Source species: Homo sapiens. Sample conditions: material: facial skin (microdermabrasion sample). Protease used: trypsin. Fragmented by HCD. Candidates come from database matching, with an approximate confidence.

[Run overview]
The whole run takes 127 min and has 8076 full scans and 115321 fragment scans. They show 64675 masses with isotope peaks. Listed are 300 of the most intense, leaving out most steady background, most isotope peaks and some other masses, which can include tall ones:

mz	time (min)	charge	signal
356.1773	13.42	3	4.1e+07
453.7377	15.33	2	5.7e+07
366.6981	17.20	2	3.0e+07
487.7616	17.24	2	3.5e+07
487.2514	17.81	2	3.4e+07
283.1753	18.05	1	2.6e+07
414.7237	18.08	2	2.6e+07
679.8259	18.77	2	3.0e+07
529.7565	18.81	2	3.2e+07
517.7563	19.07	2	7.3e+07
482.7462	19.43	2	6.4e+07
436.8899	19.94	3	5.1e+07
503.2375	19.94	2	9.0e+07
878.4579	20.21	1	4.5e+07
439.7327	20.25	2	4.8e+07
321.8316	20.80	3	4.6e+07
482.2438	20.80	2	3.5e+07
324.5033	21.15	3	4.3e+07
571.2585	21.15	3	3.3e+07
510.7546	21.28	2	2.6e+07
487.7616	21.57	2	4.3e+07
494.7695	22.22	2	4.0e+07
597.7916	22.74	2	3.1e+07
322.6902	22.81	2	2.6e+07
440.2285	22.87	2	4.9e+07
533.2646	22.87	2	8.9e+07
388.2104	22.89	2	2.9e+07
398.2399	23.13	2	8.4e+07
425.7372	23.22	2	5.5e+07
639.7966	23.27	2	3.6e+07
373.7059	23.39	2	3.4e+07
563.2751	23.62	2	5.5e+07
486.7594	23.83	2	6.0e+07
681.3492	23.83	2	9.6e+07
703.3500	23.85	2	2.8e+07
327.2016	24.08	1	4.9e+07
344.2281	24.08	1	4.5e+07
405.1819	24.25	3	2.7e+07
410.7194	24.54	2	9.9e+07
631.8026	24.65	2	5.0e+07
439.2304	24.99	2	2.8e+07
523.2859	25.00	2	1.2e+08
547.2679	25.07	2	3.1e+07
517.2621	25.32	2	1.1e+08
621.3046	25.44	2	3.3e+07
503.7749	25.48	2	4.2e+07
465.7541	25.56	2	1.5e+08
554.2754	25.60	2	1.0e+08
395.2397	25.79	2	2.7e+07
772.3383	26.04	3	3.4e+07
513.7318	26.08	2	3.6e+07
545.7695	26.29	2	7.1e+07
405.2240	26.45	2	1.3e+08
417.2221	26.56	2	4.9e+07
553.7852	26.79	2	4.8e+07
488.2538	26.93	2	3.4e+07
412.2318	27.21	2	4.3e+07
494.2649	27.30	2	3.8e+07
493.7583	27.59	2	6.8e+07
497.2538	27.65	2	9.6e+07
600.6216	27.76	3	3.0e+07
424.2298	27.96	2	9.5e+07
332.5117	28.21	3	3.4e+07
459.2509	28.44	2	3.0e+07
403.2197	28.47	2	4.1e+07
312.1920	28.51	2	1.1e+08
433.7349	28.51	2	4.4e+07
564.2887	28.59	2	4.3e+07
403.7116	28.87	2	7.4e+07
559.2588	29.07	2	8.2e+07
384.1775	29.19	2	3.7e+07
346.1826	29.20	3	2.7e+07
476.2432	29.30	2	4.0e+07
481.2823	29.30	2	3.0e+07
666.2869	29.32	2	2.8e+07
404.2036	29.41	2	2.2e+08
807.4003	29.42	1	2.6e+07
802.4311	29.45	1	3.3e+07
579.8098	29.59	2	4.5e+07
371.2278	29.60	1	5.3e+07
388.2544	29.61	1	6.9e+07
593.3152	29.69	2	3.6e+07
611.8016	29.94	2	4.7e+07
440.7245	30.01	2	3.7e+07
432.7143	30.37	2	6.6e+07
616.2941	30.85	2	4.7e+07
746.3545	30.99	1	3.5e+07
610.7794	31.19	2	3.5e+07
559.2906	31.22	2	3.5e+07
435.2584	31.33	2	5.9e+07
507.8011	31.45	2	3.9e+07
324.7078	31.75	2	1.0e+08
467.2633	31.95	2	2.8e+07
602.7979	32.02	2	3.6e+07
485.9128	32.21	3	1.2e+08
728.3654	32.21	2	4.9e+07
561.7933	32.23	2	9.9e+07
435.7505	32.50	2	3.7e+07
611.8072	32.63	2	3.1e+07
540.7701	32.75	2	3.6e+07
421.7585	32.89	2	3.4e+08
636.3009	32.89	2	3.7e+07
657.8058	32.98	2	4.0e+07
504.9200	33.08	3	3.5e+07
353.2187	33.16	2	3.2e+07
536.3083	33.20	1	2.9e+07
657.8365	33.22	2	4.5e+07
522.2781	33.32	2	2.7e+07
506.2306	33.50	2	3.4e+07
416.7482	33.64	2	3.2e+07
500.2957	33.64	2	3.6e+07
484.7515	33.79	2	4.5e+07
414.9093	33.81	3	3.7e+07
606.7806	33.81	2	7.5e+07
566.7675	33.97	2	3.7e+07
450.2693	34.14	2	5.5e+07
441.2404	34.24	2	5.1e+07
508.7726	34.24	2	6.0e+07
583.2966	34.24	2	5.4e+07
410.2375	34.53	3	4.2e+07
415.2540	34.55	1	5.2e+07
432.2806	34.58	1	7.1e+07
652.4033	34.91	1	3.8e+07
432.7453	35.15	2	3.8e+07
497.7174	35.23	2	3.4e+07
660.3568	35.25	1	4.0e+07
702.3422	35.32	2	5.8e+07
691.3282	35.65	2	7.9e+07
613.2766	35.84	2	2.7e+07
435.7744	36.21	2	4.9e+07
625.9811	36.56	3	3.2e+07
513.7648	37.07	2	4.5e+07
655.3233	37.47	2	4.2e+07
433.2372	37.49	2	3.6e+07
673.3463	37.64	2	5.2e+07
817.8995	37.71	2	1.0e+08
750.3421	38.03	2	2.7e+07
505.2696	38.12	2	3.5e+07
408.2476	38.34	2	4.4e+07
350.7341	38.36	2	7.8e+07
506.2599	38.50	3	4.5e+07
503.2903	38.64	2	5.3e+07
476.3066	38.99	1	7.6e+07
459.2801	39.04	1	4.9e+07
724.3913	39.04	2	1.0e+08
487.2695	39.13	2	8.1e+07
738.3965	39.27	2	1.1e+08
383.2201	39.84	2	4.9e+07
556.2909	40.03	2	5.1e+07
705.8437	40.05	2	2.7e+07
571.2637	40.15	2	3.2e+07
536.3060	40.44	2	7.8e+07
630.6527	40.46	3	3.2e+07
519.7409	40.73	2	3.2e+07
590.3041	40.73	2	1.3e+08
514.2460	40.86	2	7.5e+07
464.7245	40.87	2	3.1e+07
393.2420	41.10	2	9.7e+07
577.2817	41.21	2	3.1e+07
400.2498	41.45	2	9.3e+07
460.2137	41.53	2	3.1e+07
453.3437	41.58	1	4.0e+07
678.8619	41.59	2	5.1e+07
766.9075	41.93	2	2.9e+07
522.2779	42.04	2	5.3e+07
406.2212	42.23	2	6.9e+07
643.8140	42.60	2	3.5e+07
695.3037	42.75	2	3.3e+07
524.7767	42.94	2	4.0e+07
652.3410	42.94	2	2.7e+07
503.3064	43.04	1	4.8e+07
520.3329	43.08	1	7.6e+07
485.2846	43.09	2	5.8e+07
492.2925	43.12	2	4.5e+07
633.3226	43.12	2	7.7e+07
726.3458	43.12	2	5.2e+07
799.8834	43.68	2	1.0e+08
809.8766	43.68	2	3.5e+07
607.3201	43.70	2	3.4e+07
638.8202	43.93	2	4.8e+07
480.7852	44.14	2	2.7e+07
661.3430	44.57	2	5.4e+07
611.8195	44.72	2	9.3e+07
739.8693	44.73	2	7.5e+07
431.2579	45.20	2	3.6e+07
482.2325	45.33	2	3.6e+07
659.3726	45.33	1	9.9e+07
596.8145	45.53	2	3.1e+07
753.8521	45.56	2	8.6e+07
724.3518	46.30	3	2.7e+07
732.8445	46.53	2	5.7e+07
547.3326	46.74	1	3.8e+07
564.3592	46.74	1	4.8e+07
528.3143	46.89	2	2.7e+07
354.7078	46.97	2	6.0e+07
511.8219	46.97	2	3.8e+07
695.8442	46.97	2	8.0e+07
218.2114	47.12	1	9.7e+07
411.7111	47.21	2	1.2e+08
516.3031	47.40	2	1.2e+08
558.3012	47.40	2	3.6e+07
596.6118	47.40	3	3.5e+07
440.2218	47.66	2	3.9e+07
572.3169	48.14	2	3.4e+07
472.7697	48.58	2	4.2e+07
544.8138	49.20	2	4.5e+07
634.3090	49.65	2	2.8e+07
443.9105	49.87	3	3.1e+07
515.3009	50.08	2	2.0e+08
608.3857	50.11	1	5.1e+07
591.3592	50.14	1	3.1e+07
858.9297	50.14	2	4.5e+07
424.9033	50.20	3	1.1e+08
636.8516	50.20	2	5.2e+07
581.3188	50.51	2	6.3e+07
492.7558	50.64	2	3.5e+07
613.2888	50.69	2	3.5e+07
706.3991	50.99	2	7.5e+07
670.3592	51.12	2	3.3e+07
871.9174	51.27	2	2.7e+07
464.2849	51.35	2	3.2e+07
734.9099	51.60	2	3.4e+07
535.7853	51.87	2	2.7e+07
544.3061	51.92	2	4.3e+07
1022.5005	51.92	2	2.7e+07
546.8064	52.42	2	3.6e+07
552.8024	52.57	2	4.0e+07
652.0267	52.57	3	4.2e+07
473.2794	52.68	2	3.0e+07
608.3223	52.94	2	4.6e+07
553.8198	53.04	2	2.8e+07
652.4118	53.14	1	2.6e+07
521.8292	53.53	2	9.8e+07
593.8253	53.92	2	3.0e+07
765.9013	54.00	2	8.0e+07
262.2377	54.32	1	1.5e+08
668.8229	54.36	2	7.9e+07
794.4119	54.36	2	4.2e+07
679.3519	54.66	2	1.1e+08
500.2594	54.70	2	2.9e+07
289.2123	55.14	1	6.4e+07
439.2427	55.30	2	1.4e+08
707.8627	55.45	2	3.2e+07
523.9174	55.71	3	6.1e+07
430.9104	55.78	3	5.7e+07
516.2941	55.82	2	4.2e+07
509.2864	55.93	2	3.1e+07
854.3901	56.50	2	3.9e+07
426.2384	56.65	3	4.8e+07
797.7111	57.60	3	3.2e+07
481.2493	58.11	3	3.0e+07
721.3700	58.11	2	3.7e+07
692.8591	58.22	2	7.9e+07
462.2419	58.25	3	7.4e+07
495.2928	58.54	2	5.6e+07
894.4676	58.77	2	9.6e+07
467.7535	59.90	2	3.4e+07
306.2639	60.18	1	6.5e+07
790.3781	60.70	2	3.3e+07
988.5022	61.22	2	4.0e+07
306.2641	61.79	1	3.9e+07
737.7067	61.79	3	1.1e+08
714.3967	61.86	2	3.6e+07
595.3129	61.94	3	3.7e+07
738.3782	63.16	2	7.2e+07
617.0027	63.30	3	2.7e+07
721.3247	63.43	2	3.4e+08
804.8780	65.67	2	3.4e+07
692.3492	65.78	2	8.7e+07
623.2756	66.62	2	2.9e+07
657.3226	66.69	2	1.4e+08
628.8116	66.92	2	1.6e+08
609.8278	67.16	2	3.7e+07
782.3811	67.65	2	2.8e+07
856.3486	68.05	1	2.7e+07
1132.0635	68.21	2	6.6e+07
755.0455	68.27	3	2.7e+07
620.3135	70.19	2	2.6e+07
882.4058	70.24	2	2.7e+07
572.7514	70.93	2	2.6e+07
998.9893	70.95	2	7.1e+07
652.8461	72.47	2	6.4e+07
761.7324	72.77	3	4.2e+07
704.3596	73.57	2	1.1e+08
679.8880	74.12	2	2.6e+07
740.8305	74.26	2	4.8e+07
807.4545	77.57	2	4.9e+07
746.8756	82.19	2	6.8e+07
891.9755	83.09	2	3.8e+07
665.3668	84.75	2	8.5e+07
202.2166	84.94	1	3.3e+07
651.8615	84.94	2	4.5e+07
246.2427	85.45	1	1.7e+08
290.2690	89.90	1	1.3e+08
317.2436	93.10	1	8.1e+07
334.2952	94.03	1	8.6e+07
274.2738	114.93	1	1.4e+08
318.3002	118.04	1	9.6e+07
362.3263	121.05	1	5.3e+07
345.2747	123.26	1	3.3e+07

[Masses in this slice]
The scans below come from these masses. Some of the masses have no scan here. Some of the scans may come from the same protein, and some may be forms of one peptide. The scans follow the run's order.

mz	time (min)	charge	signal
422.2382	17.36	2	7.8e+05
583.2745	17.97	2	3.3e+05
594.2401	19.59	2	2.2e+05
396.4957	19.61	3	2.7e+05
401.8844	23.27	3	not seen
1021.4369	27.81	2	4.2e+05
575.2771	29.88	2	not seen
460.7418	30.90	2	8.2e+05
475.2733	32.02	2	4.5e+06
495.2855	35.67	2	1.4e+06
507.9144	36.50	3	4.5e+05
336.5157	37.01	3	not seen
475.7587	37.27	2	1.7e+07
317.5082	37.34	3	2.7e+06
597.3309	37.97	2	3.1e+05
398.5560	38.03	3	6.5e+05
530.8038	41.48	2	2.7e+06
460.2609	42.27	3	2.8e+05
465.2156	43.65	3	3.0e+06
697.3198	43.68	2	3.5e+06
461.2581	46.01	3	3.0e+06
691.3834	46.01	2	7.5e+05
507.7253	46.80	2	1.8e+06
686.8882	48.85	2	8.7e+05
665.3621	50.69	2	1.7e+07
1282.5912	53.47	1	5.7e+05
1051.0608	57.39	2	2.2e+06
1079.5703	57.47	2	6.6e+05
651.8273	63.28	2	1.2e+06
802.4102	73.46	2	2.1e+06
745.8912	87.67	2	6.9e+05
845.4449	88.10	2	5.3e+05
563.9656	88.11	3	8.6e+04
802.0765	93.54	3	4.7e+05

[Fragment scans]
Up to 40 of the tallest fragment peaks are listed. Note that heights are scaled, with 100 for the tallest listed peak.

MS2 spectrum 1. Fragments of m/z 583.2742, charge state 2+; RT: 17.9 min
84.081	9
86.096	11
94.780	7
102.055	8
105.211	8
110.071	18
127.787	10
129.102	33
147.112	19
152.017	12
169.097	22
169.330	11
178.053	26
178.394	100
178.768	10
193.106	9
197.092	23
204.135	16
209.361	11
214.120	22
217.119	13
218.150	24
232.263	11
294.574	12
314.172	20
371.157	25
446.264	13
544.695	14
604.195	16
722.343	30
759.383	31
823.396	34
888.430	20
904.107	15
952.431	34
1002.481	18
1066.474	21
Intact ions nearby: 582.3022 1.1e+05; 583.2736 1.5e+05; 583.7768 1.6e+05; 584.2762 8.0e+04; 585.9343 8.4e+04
Identified fragments: 147.112 -> y_1 +K, 218.150 -> y_2 +A, 446.264 -> y_4 +DI, 722.343 -> y_6 +EM(+15.99), 823.396 -> y_7 +T, 952.431 -> y_8 +E, 1066.474 -> y_9 +N, 214.120 -> b_2 +VN, 129.102 -> y_1-H2O, 888.430 -> y_8-CH4SO, 1002.481 -> y_9-CH4SO, 197.092 -> b_2-NH3, 84.081 -> imm K-NH3, 86.096 -> imm L/I, 102.055 -> imm E
Leading candidate: VNETEM(+15.99)DIAK - 99%
Protein: Protein CREG1 (CREG1, O75629)

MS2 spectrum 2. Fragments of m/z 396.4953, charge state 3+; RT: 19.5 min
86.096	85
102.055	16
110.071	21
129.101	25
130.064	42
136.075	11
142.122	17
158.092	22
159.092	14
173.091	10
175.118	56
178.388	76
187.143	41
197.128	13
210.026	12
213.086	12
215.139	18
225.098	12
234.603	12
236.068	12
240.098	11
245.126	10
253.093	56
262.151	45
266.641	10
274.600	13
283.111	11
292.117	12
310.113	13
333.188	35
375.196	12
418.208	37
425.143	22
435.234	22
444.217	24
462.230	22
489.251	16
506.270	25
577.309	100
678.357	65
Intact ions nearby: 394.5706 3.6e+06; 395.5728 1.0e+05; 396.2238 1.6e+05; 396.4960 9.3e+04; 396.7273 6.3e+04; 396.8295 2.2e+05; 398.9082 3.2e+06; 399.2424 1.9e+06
Identified fragments: 175.118 -> y_1 +R, 262.151 -> y_2 +S, 333.188 -> y_3 +A, 462.230 -> y_4 +E, 253.093 -> b_2 +DH, 310.113 -> b_3 +G, 425.143 -> b_4 +D, 158.092 -> y_1-NH3, 245.126 -> y_2-NH3, 444.217 -> y_4-H2O, 225.098 -> a_2, 102.055 -> imm E, 110.071 -> imm H, 159.092 -> imm W
Leading candidate: DHGDWDEASR - 99%
Protein: Protein CREG1 (CREG1, O75629)

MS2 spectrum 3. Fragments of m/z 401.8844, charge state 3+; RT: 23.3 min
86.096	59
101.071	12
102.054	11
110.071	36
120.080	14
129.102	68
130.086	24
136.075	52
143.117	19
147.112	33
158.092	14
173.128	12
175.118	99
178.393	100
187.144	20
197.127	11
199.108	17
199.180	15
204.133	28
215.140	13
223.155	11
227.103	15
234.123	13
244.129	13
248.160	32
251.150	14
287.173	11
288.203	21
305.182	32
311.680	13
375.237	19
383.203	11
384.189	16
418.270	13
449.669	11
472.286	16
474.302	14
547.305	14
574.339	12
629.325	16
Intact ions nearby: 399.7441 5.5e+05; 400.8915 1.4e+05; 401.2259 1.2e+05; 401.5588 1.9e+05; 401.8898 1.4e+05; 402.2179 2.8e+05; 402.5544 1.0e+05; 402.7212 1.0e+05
Identified fragments: no ion series assigned
Leading candidate: none found

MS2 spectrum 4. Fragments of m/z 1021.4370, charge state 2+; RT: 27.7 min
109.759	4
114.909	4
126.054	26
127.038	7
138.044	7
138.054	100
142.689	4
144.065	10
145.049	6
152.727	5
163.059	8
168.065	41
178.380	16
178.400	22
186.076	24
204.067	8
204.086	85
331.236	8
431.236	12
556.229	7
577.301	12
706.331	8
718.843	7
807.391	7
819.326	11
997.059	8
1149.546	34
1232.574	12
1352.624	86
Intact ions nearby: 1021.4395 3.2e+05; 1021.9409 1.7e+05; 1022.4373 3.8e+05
Identified fragments: 331.236 -> y_3 +IAK, 577.301 -> y_5 +MD, 706.331 -> y_6 +E, 807.391 -> y_7 +T, 819.326 -> b_7, 556.229 -> b_5-NH3, 138.054 -> ox HexNAc fragment, 144.065 -> ox HexNAc fragment, 168.065 -> ox HexNAc-2H2O, 186.076 -> ox HexNAc-H2O, 204.086 -> ox HexNAc, 1149.546 -> Y0, 1352.624 -> Y1
Leading candidate: VN(+892.32)ETEMDIAK - 90%
Protein: Protein CREG1 (CREG1, O75629)

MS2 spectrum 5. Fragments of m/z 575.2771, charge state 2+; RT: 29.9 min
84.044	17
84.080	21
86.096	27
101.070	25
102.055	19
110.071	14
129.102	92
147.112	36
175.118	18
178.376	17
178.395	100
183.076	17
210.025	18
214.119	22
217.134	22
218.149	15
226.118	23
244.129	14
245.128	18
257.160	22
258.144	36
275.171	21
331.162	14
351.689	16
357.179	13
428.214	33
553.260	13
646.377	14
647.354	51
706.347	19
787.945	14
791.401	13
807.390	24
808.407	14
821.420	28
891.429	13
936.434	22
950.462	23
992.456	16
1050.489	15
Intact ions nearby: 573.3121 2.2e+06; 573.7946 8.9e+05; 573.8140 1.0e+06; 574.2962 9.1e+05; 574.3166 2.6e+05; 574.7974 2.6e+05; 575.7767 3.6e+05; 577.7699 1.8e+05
Against scan 1, this peptide measures about 15.99 Da lighter. Recurring here: scan 1's b_2, y_1 and y_2. Shifted by that mass: that scan's y_6 to 706.347, y_7 to 807.390, y_8 to 936.434, y_9 to 1050.489.
Identified fragments: 147.112 -> y_1 +K, 218.149 -> y_2 +A, 706.347 -> y_6, 807.390 -> y_7 +T, 936.434 -> y_8 +E, 1050.489 -> y_9 +N, 214.119 -> b_2 +VN, 129.102 -> y_1-H2O, 84.044 -> imm E-H2O, 84.080 -> imm K-NH3, 86.096 -> imm L/I, 102.055 -> imm E
Leading candidate: VNETEMDIAK - 99%
Protein: Protein CREG1 (CREG1, O75629)

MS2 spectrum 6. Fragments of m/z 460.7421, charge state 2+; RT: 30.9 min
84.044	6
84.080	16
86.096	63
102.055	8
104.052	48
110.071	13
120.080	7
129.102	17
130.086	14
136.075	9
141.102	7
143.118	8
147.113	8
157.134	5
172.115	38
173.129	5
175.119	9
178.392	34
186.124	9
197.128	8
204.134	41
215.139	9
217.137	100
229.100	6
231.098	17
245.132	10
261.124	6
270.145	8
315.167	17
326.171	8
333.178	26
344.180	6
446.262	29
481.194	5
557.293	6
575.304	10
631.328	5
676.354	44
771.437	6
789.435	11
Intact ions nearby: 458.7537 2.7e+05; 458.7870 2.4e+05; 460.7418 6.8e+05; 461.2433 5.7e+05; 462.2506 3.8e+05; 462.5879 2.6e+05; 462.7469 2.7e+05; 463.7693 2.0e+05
Identified fragments: 147.113 -> y_1 +K, 333.178 -> y_2 +E(+57.02), 446.262 -> y_3 +L, 575.304 -> y_4 +E, 676.354 -> y_5 +T, 789.435 -> y_6 +L, 245.132 -> b_2 +ML, 129.102 -> y_1-H2O, 130.086 -> y_1-NH3, 315.167 -> y_2-H2O, 557.293 -> y_4-H2O, 217.137 -> a_2, 197.128 -> int(LT-H2O), 215.139 -> int(LT), 231.098 -> int(TE), 326.171 -> int(LTE-H2O), 344.180 -> int(LTE), 84.044 -> imm E-H2O, 84.080 -> imm K-NH3, 86.096 -> imm L/I, 102.055 -> imm E, 104.052 -> imm M
Leading candidate: MLTELE(+57.02)K - 75%
Protein: Protein S100-A8 (S100A8, P05109), if the peptide is right

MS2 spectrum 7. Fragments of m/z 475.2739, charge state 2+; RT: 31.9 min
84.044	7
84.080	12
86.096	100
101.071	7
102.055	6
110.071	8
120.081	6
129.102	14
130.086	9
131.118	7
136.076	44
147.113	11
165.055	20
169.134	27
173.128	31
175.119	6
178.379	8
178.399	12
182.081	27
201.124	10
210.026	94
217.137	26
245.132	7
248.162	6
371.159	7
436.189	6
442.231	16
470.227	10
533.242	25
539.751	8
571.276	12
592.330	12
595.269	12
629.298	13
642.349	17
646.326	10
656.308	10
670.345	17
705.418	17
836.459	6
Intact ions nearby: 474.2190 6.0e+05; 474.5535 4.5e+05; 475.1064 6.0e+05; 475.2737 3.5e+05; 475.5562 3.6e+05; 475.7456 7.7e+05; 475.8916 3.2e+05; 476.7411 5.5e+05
Identified fragments: 147.113 -> y_1 +K, 248.162 -> y_2 +T, 592.330 -> y_6, 705.418 -> y_7 +L, 836.459 -> y_8 +M, 245.132 -> b_2 +IM, 129.102 -> y_1-H2O, 130.086 -> y_1-NH3, 217.137 -> a_2, 84.080 -> imm K-NH3, 86.096 -> imm L/I
Leading candidate: IMLSGTVTK - 90%
Protein: Protein CREG1 (CREG1, O75629)

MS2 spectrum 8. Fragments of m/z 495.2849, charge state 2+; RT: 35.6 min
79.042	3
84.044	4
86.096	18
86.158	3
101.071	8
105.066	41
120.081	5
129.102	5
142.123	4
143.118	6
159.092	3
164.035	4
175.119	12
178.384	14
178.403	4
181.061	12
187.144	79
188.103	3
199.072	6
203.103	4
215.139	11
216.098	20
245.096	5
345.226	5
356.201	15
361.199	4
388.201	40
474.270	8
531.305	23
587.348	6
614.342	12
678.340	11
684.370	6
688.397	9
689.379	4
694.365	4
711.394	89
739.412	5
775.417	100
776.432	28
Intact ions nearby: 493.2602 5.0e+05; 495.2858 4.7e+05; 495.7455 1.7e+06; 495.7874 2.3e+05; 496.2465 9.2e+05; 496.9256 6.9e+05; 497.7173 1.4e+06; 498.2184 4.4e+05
Identified fragments: 175.119 -> y_1 +R, 345.226 -> y_3 +AV, 474.270 -> y_4 +E, 587.348 -> y_5 +L, 688.397 -> y_6 +T, 775.417 -> y_7 +S, 215.139 -> b_2 +TI, 187.144 -> a_2, 84.044 -> imm E-H2O, 86.096 -> imm L/I
Leading candidate: TISTLEAVR - 99%
Protein: Protein CREG1 (CREG1, O75629)

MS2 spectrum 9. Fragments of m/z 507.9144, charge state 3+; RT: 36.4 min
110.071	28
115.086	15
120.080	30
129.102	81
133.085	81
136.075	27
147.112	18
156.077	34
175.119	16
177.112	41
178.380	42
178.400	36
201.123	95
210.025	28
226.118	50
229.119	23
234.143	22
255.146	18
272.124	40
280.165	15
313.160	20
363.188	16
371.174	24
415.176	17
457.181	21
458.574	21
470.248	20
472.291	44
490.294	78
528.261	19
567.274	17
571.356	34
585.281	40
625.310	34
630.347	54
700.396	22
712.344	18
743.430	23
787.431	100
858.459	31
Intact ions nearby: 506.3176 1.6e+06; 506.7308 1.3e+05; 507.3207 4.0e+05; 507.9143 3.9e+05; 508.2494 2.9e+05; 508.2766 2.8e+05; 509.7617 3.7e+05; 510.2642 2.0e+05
Identified fragments: 156.077 -> y_1 +H, 255.146 -> y_2 +V, 415.176 -> y_3 +C(+57.02), 528.261 -> y_4 +L, 625.310 -> y_5 +P, 313.160 -> y_5(2+), 712.344 -> y_6 +S, 470.248 -> b_4, 585.281 -> b_5 +D, 567.274 -> b_5-H2O, 371.174 -> int(PLC(+57.02)), 457.181 -> int(HGFD), 110.071 -> imm H, 120.080 -> imm F
Leading candidate: KHGFDPQSPLC(+57.02)VH - 99%
Protein: Protein CREG1 (CREG1, O75629)

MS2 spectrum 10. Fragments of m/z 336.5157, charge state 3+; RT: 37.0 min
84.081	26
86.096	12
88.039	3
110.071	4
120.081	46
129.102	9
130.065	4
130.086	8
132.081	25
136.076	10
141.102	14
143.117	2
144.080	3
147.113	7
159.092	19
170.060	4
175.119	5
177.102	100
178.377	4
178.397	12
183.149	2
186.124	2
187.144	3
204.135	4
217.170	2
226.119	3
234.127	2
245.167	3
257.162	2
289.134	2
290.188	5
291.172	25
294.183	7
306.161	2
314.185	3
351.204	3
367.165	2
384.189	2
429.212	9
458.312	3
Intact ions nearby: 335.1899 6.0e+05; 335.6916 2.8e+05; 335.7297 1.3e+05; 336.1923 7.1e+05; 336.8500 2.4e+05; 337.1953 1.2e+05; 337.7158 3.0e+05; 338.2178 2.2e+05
Identified fragments: 147.113 -> y_1 +K, 294.183 -> y_2 +F, 186.124 -> b_1 +(+57.02)-K, 314.185 -> b_3 +GA, 429.212 -> b_4 +D, 129.102 -> y_1-H2O, 130.086 -> y_1-NH3, 226.119 -> b_2-NH3, 84.081 -> imm K-NH3, 88.039 -> imm D, 120.081 -> imm F, 159.092 -> imm W
Leading candidate: (+57.02)-KGADVWFK - 60%; else K(+57.02)GADVWFK - 5%
Positional isomers that this scan does not fully resolve.
Protein: Protein S100-A8 (S100A8, P05109), if the peptide is right

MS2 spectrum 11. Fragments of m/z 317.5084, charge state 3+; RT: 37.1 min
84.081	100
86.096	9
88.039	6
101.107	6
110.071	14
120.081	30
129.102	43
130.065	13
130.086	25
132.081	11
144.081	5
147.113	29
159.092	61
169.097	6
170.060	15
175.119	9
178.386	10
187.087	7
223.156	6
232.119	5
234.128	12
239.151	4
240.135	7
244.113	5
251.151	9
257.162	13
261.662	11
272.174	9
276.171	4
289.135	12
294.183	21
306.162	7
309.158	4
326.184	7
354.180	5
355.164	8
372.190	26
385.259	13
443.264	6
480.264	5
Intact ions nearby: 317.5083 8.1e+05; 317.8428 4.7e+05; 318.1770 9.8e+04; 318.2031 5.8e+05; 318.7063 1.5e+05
Identified fragments: 147.113 -> y_1 +K, 294.183 -> y_2 +F, 480.264 -> y_3 +W, 257.162 -> b_3 +KGA, 372.190 -> b_4 +D, 129.102 -> y_1-H2O, 130.086 -> y_1-NH3, 276.171 -> y_2-H2O, 232.119 -> y_3-NH3(2+), 169.097 -> b_2-NH3, 239.151 -> b_3-H2O, 240.135 -> b_3-NH3, 120.081 -> b_3-H2O(2+), 354.180 -> b_4-H2O, 355.164 -> b_4-NH3, 101.107 -> a_1, 84.081 -> imm K-NH3, 88.039 -> imm D, 159.092 -> imm W
Leading candidate: KGADVWFK - 99%
Protein: Protein S100-A8 (S100A8, P05109)

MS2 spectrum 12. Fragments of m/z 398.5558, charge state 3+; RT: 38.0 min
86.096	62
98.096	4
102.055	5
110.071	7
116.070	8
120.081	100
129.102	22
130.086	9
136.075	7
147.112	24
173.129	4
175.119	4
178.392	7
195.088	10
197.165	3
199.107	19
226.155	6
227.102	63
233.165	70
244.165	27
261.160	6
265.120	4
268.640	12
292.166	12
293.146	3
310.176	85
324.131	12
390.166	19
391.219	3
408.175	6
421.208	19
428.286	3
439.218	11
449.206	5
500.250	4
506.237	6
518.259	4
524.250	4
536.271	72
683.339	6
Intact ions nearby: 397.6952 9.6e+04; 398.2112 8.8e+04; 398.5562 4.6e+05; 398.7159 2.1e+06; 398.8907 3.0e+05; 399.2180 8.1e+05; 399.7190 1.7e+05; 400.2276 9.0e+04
Identified fragments: 147.112 -> y_1 +K, 244.165 -> y_2 +P, 428.286 -> y_4 +AL, 195.088 -> b_2 +GH, 324.131 -> b_3 +E, 524.250 -> b_5 +VT, 129.102 -> y_1-H2O, 130.086 -> y_1-NH3, 226.155 -> y_2-H2O, 506.237 -> b_5-H2O, 86.096 -> imm L/I, 102.055 -> imm E, 110.071 -> imm H
Leading candidate: GHEVTLEALPK - 99%
Protein: Gasdermin-A (GSDMA, Q96QA5)

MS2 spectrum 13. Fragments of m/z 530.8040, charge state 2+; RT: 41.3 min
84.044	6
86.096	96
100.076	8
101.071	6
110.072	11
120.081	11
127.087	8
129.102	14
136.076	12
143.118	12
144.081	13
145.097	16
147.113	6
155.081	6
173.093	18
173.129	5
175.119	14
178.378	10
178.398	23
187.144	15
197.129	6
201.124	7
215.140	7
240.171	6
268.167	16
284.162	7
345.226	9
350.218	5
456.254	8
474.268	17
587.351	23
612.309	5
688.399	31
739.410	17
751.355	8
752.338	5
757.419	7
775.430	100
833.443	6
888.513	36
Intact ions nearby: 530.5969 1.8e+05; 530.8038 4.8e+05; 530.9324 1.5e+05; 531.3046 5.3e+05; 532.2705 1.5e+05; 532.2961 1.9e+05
Compared with scan 8, this peptide measures about 71.04 Da heavier. The peaks in common include that scan's y_1, y_3, y_4, y_6 and y_7.
Identified fragments: 175.119 -> y_1 +R, 345.226 -> y_3 +AV, 474.268 -> y_4 +E, 688.399 -> y_6 +TL, 775.430 -> y_7 +S, 888.513 -> y_8 +I, 173.093 -> b_2 +AT, 456.254 -> y_4-H2O, 757.419 -> y_7-H2O, 155.081 -> b_2-H2O, 268.167 -> b_3-H2O, 145.097 -> a_2, 173.129 -> int(IS-CO), 187.144 -> int(TI-CO), 197.129 -> int(TI-H2O), 201.124 -> int(IS), 215.140 -> int(TI), 84.044 -> imm E-H2O, 86.096 -> imm L/I
Leading candidate: ATISTLEAVR - 99%
Protein: Protein CREG1 (CREG1, O75629)

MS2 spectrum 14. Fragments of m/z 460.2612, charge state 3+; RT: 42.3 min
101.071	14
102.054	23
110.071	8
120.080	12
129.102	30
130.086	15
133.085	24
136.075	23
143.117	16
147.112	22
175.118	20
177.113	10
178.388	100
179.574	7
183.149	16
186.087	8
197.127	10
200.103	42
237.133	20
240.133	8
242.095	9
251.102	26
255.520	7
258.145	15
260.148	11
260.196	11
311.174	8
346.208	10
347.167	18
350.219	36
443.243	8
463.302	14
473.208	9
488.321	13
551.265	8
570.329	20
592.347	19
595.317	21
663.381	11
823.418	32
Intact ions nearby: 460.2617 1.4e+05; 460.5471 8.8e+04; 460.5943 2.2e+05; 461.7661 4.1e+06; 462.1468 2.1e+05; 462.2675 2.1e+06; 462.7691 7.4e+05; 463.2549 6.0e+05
Identified fragments: 147.112 -> y_1 +K, 346.208 -> y_3 +AQ, 237.133 -> b_2 +VH, 350.219 -> b_3 +L, 463.302 -> b_4 +L, 592.347 -> b_5 +E, 663.381 -> b_6 +A, 129.102 -> y_1-H2O, 130.086 -> y_1-NH3, 258.145 -> y_2-NH3, 570.329 -> y_5-NH3, 101.071 -> imm Q, 102.054 -> imm E, 110.071 -> imm H
Leading candidate: VHLLEAEQLAQK - 99%
Protein: Extended synaptotagmin-3 (ESYT3, A0FGR9)

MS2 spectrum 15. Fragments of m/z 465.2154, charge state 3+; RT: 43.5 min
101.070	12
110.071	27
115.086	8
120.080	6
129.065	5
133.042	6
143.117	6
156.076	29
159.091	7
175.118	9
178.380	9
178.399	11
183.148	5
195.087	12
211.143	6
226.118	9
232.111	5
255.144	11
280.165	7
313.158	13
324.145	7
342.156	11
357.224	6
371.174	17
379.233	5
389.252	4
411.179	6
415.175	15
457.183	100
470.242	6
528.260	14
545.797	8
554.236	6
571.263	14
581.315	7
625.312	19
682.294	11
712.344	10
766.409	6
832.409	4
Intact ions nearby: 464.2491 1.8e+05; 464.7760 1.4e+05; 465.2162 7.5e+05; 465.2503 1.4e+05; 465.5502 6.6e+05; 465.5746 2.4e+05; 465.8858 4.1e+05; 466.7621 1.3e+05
Against scan 9, this peptide measures about 128.10 Da lighter. Recurring here: that scan's y_1, y_2, y_3, y_4, y_5, y_5(2+) and y_6. Shifted by that mass: that scan's b_4 to 342.156 (b_3 here), b_5 to 457.183 (b_4 here).
Identified fragments: 156.076 -> y_1 +H, 255.144 -> y_2 +V, 415.175 -> y_3 +C(+57.02), 528.260 -> y_4 +L, 625.312 -> y_5 +P, 313.158 -> y_5(2+), 712.344 -> y_6 +S, 195.087 -> b_2 +HG, 342.156 -> b_3 +F, 457.183 -> b_4 +D, 554.236 -> b_5 +P, 682.294 -> b_6 +Q, 324.145 -> b_3-H2O, 183.148 -> int(PL-CO), 211.143 -> int(PL), 226.118 -> int(PQ), 371.174 -> int(PLC(+57.02)), 470.242 -> int(PLC(+57.02)V), 101.070 -> imm Q, 110.071 -> imm H, 120.080 -> imm F, 133.042 -> imm C(cam)
Leading candidate: HGFDPQSPLC(+57.02)VH - 99%
Protein: Protein CREG1 (CREG1, O75629)

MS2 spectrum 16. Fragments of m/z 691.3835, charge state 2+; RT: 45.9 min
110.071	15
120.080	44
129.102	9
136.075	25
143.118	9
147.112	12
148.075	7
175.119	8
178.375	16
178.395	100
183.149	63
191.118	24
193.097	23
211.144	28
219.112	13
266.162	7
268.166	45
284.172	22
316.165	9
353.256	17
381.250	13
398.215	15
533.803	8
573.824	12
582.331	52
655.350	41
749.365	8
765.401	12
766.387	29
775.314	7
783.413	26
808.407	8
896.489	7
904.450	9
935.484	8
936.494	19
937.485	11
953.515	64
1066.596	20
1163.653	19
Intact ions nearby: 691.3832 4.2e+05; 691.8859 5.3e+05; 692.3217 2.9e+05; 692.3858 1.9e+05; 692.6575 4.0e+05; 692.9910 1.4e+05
Identified fragments: 147.112 -> y_1 +K, 284.172 -> y_2 +H, 398.215 -> y_3 +N, 655.350 -> y_6 +GSI, 783.413 -> y_7 +Q, 896.489 -> y_8 +L, 953.515 -> y_9 +G, 1066.596 -> y_10 +L, 533.803 -> y_10(2+), 1163.653 -> y_11 +P, 582.331 -> y_11(2+), 219.112 -> b_2 +FA, 316.165 -> b_3 +P, 129.102 -> y_1-H2O, 266.162 -> y_2-H2O, 765.401 -> y_7-H2O, 766.387 -> y_7-NH3, 936.494 -> y_9-NH3, 191.118 -> a_2, 183.149 -> int(PL-CO), 211.144 -> int(PL), 268.166 -> int(PLG), 381.250 -> int(PLGL), 110.071 -> imm H, 120.080 -> imm F
Leading candidate: FAPLGLQGSINHK - 99%
Protein: Gasdermin-A (GSDMA, Q96QA5)

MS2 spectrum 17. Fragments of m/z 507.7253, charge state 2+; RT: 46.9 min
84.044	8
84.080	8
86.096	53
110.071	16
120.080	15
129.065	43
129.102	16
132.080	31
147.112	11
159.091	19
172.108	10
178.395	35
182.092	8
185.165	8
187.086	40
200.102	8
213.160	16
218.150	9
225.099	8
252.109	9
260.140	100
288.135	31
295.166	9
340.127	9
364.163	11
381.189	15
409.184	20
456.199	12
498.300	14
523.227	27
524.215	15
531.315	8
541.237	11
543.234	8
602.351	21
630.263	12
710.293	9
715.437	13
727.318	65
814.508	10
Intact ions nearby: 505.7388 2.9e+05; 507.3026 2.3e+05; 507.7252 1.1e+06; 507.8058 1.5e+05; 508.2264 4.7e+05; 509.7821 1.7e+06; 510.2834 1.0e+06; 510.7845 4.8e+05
Identified fragments: 456.199 -> y_3 +HNW, 543.234 -> y_4 +S, 630.263 -> y_5 +S, 727.318 -> y_6 +P, 364.163 -> y_6(2+), 288.135 -> b_2 +TW, 187.086 -> y_1-H2O, 710.293 -> y_6-NH3, 541.237 -> b_5-H2O, 260.140 -> a_2, 409.184 -> int(PSSH), 523.227 -> int(PSSHN), 110.071 -> imm H, 159.091 -> imm W
Leading candidate: TWPSSHNW - 98%
Protein: Protein CREG1 (CREG1, O75629)

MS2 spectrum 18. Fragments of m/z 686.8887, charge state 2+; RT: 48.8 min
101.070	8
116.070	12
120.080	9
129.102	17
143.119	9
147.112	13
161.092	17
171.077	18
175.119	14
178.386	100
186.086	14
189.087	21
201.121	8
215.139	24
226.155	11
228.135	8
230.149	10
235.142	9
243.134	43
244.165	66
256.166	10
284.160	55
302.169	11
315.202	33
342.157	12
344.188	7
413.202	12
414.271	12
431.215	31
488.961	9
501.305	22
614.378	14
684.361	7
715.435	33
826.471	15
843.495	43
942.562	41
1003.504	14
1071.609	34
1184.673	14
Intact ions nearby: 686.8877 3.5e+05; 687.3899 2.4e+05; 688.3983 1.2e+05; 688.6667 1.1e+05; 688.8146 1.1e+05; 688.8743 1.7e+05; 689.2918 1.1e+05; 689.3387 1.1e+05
Identified fragments: 147.112 -> y_1 +K, 244.165 -> y_2 +P, 315.202 -> y_3 +A, 414.271 -> y_4 +V, 501.305 -> y_5 +S, 614.378 -> y_6 +L, 715.435 -> y_7 +T, 843.495 -> y_8 +Q, 942.562 -> y_9 +V, 1071.609 -> y_10 +E, 1184.673 -> y_11 +L, 189.087 -> b_2 +ST, 302.169 -> b_3 +L, 431.215 -> b_4 +E, 129.102 -> y_1-H2O, 226.155 -> y_2-H2O, 826.471 -> y_8-NH3, 171.077 -> b_2-H2O, 284.160 -> b_3-H2O, 413.202 -> b_4-H2O, 161.092 -> a_2, 215.139 -> int(TL), 228.135 -> int(VQ), 243.134 -> int(LE), 101.070 -> imm Q
Leading candidate: STLEVQTLSVAPK - 99%
Protein: Gasdermin-A (GSDMA, Q96QA5)

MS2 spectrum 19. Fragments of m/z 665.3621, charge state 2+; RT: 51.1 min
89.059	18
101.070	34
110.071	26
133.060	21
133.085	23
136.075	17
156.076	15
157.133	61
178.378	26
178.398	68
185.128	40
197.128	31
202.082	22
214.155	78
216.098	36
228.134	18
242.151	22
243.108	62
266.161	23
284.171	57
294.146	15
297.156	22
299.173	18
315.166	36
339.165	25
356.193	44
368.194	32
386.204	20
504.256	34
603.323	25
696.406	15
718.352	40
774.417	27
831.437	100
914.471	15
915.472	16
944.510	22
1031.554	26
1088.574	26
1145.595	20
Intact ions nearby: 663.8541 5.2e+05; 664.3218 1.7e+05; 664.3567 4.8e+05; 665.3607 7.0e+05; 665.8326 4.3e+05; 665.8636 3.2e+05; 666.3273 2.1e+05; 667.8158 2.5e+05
Identified fragments: no ion series assigned
Leading candidate: unknown

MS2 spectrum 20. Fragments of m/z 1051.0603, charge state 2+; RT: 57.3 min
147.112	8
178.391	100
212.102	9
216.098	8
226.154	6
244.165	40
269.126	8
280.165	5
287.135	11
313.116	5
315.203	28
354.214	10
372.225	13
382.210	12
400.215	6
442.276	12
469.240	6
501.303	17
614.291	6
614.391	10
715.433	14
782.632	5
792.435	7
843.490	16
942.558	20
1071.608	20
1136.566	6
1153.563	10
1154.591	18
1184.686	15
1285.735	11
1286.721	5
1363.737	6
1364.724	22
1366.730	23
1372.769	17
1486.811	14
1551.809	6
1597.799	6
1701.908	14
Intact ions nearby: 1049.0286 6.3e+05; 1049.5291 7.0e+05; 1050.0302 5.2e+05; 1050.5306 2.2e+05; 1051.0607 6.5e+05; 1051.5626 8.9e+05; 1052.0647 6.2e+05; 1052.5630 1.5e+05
Against scan 18, this peptide measures about 728.34 Da heavier. The peaks in common include that scan's y_3, y_5, y_6, y_7, y_8, y_9, y_10 and y_11.
Identified fragments: 147.112 -> y_1 +K, 244.165 -> y_2 +P, 315.203 -> y_3 +A, 501.303 -> y_5 +SV, 614.391 -> y_6 +L, 715.433 -> y_7 +T, 843.490 -> y_8 +Q, 942.558 -> y_9 +V, 1071.608 -> y_10 +E, 1184.686 -> y_11 +L, 1285.735 -> y_12 +T, 1372.769 -> y_13 +S, 1486.811 -> y_14 +N, 1701.908 -> y_16 +SQ, 287.135 -> b_4, 400.215 -> b_5 +L, 226.154 -> y_2-H2O, 212.102 -> b_3-H2O, 269.126 -> b_4-H2O, 382.210 -> b_5-H2O, 469.240 -> b_6-H2O, 372.225 -> a_5, 216.098 -> int(SQ)
Leading candidate: GTAGLSQNSTLEVQTLSVAPK - 99%
Protein: Gasdermin-A (GSDMA, Q96QA5)

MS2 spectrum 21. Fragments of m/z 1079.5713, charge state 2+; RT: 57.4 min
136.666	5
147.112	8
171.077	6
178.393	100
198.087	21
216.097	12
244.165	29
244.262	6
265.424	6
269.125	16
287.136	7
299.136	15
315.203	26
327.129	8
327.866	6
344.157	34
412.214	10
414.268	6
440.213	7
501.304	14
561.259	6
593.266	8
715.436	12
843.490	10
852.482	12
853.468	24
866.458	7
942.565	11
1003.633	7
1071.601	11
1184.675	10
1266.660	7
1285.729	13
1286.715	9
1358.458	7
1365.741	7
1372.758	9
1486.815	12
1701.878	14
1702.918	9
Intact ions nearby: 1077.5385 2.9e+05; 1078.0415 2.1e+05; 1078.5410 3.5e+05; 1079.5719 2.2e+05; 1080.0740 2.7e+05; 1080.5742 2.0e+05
Against scan 20, this peptide measures about 57.02 Da heavier. Recurring here: that scan's y_8, y_9, y_10, y_11, y_12, y_13, y_14 and y_16. Moved by the same mass: scan 20's b_4 to 344.157.
Identified fragments: 147.112 -> y_1 +K, 244.165 -> y_2 +P, 315.203 -> y_3 +A, 414.268 -> y_4 +V, 501.304 -> y_5 +S, 715.436 -> y_7 +TL, 843.490 -> y_8 +Q, 942.565 -> y_9 +V, 1071.601 -> y_10 +E, 1184.675 -> y_11 +L, 1285.729 -> y_12 +T, 1372.758 -> y_13 +S, 1486.815 -> y_14 +N, 1701.878 -> y_16 +SQ, 216.097 -> b_2 +(+57.02)-GT, 287.136 -> b_3 +A, 344.157 -> b_4 +G, 198.087 -> b_2-H2O, 269.125 -> b_3-H2O
Leading candidate: (+57.02)-GTAGLSQNSTLEVQTLSVAPK - 65%
Protein: Gasdermin-A (GSDMA, Q96QA5), if the peptide is right

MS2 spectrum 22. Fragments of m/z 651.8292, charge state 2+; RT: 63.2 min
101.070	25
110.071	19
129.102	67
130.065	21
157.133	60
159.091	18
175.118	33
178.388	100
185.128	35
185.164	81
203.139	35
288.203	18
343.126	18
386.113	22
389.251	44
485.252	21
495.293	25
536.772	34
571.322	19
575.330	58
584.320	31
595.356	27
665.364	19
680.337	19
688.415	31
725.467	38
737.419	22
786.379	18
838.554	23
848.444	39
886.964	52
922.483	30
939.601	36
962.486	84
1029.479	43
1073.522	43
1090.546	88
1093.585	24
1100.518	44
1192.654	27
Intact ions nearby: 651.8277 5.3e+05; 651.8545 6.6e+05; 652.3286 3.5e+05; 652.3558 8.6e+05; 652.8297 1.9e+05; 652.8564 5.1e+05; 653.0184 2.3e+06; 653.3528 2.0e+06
Identified fragments: 203.139 -> y_2 +LA, 485.252 -> b_4, 584.320 -> b_5 +V, 786.379 -> b_7 +SD, 1029.479 -> b_9 +WG, 1100.518 -> b_10 +A, 185.128 -> y_2-H2O, 110.071 -> imm H, 159.091 -> imm W
Leading candidate: FVTHVSDWGALA - 90%
Protein: Protein CREG1 (CREG1, O75629)

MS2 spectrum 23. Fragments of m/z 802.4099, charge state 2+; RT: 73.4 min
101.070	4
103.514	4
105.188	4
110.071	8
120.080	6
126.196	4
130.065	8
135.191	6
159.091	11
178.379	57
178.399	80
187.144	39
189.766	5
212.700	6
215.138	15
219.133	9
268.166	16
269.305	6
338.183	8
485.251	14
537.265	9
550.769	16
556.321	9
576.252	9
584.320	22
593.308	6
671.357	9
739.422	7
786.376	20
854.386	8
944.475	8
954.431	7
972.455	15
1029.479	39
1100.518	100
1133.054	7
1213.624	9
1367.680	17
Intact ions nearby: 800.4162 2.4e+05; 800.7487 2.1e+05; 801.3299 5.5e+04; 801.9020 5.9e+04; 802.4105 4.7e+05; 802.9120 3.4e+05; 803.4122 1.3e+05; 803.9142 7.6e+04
Relative to scan 22, the neutral mass is about 301.16 Da heavier. Shared peaks include scan 22's b_4, b_5, b_7, b_9 and b_10.
Identified fragments: 219.133 -> y_2 +IS, 485.251 -> b_4, 584.320 -> b_5 +V, 671.357 -> b_6 +S, 786.376 -> b_7 +D, 972.455 -> b_8 +W, 1029.479 -> b_9 +G, 1100.518 -> b_10 +A, 550.769 -> b_10(2+), 1213.624 -> b_11 +L, 954.431 -> b_8-H2O, 1367.680 -> b_13-H2O, 556.321 -> a_5, 187.144 -> int(TI-CO), 215.138 -> int(TI), 338.183 -> int(VTH), 110.071 -> imm H, 120.080 -> imm F, 159.091 -> imm W
Leading candidate: FVTHVSDWGALATIS - 99%
Protein: Protein CREG1 (CREG1, O75629)

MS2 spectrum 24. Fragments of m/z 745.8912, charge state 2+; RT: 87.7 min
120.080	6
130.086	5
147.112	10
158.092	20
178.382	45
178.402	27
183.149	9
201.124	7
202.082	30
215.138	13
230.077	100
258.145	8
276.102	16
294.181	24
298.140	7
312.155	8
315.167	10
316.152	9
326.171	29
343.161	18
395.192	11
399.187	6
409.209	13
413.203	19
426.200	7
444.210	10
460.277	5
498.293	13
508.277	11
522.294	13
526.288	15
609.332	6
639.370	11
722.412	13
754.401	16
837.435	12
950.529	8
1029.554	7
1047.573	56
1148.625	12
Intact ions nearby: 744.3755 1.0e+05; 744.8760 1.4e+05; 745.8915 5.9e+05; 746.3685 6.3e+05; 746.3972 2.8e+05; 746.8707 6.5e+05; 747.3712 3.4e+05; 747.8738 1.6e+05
Identified fragments: 147.112 -> y_1 +K, 294.181 -> y_2 +F, 409.209 -> y_3 +D, 522.294 -> y_4 +I, 722.412 -> y_6 +SL, 837.435 -> y_7 +D, 950.529 -> y_8 +L, 1047.573 -> y_9 +P, 1148.625 -> y_10 +T, 230.077 -> b_2 +(+57.02)-GD, 343.161 -> b_3 +L, 444.210 -> b_4 +T, 130.086 -> y_1-NH3, 1029.554 -> y_9-H2O, 426.200 -> b_4-H2O, 202.082 -> a_2, 315.167 -> a_3, 201.124 -> int(SL), 215.138 -> int(LT), 298.140 -> int(LDS-H2O), 316.152 -> int(LDS), 326.171 -> int(PLD), 413.203 -> int(PLDS), 526.288 -> int(PLDSL), 639.370 -> int(PLDSLI), 120.080 -> imm F
Leading candidate: (+57.02)-GDLTPLDSLIDFK - 70%
Protein: Gasdermin-A (GSDMA, Q96QA5), if the peptide is right

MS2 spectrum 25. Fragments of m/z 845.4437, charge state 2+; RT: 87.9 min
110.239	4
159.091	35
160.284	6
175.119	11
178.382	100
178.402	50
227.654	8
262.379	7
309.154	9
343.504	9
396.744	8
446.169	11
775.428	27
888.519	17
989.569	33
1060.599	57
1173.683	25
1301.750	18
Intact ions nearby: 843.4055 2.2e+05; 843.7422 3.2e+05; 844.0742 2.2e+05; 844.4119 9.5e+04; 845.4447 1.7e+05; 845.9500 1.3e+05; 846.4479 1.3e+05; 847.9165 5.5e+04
Relative to scan 13, this peptide measures about 629.28 Da heavier. Shared peaks include scan 13's y_1, y_7 and y_8.
Identified fragments: 175.119 -> y_1 +R, 775.428 -> y_7, 888.519 -> y_8 +I, 989.569 -> y_9 +T, 1060.599 -> y_10 +A, 1173.683 -> y_11 +L, 1301.750 -> y_13 +GA, 446.169 -> b_4, 159.091 -> imm W
Leading candidate: SDWGALATISTLEAVR - 99%
Protein: Protein CREG1 (CREG1, O75629)

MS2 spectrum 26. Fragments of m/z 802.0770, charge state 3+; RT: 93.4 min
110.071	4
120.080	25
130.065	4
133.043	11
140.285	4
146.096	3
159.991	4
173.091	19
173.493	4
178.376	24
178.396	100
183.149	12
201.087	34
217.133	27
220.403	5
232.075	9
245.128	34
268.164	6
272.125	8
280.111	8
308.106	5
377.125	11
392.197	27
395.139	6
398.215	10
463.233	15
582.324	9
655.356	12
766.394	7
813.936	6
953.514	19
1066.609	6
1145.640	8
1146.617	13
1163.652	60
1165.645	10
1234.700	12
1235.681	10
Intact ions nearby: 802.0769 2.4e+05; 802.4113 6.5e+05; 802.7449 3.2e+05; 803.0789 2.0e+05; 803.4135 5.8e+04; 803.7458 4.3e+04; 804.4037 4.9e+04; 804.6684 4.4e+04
Against scan 16, this peptide measures about 1022.46 Da heavier. Shared peaks include scan 16's y_3, y_6, y_9, y_10, y_11 and y_11(2+).
Identified fragments: 398.215 -> y_3 +NHK, 655.356 -> y_6 +GSI, 953.514 -> y_9 +GLQ, 1066.609 -> y_10 +L, 1163.652 -> y_11 +P, 582.324 -> y_11(2+), 1234.700 -> y_12 +A, 201.087 -> b_2 +AE, 272.125 -> b_3 +A, 766.394 -> y_7-NH3, 1145.640 -> y_11-H2O, 1146.617 -> y_11-NH3, 173.091 -> a_2, 217.133 -> int(PF-CO), 232.075 -> int(AC(+57.02)), 245.128 -> int(PF), 268.164 -> int(PLG), 280.111 -> int(C(+57.02)F-CO), 308.106 -> int(C(+57.02)F), 377.125 -> int(C(+57.02)FS-H2O), 392.197 -> int(PFF), 395.139 -> int(C(+57.02)FS), 463.233 -> int(PFFA), 110.071 -> imm H, 120.080 -> imm F, 133.043 -> imm C(cam)
Leading candidate: AEAC(+57.02)FSLPFFAPLGLQGSINHK - 90%
Protein: Gasdermin-A (GSDMA, Q96QA5)

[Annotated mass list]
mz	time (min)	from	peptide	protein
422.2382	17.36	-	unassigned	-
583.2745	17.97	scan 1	VNETEM(+15.99)DIAK	CREG1
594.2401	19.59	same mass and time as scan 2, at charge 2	DHGDWDEASR	CREG1
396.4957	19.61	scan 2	DHGDWDEASR	CREG1
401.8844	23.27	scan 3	unassigned	-
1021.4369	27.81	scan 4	VN(+892.32)ETEMDIAK	CREG1
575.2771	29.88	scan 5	VNETEMDIAK	CREG1
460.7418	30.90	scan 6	MLTELE(+57.02)K (uncertain)	S100A8, if the peptide is right
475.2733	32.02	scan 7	IMLSGTVTK	CREG1
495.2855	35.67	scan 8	TISTLEAVR	CREG1
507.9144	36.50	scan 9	KHGFDPQSPLC(+57.02)VH	CREG1
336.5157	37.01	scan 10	(+57.02)-KGADVWFK (uncertain)	S100A8, if the peptide is right
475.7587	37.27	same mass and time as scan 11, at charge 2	KGADVWFK	S100A8
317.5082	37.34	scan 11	KGADVWFK	S100A8
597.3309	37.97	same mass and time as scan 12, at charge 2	GHEVTLEALPK	GSDMA
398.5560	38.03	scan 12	GHEVTLEALPK	GSDMA
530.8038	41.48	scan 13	ATISTLEAVR	CREG1
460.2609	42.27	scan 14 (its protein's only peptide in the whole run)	VHLLEAEQLAQK	ESYT3 (rests on one peptide)
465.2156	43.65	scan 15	HGFDPQSPLC(+57.02)VH	CREG1
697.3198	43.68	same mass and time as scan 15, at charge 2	HGFDPQSPLC(+57.02)VH	CREG1
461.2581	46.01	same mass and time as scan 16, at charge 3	FAPLGLQGSINHK	GSDMA
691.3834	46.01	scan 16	FAPLGLQGSINHK	GSDMA
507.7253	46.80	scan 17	TWPSSHNW	CREG1
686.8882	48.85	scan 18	STLEVQTLSVAPK	GSDMA
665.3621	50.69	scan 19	unassigned	-
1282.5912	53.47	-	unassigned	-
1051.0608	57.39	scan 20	GTAGLSQNSTLEVQTLSVAPK	GSDMA
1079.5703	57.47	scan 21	(+57.02)-GTAGLSQNSTLEVQTLSVAPK (uncertain)	GSDMA, if the peptide is right
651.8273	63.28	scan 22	FVTHVSDWGALA	CREG1
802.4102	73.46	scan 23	FVTHVSDWGALATIS	CREG1
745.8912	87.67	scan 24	(+57.02)-GDLTPLDSLIDFK (uncertain)	GSDMA, if the peptide is right
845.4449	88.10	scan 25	SDWGALATISTLEAVR	CREG1
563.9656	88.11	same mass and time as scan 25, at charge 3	SDWGALATISTLEAVR	CREG1
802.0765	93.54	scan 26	AEAC(+57.02)FSLPFFAPLGLQGSINHK	GSDMA

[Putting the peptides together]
- Scans 1, 2, 4, 5, 7, 8, 9, 13, 15, 17, 22, 23 and 25: 11 peptides of Protein CREG1 (CREG1, O75629). These scans cover residues 36-45, 61-81, 137-168 and 180-187 of its 220 residues.
- Scans 12, 16, 18, 20 and 26: 5 peptides of Gasdermin-A (GSDMA, Q96QA5). These scans cover residues 103-123, 171-192 and 310-320 of its 445 residues. Scans 21 and 24 may belong here too.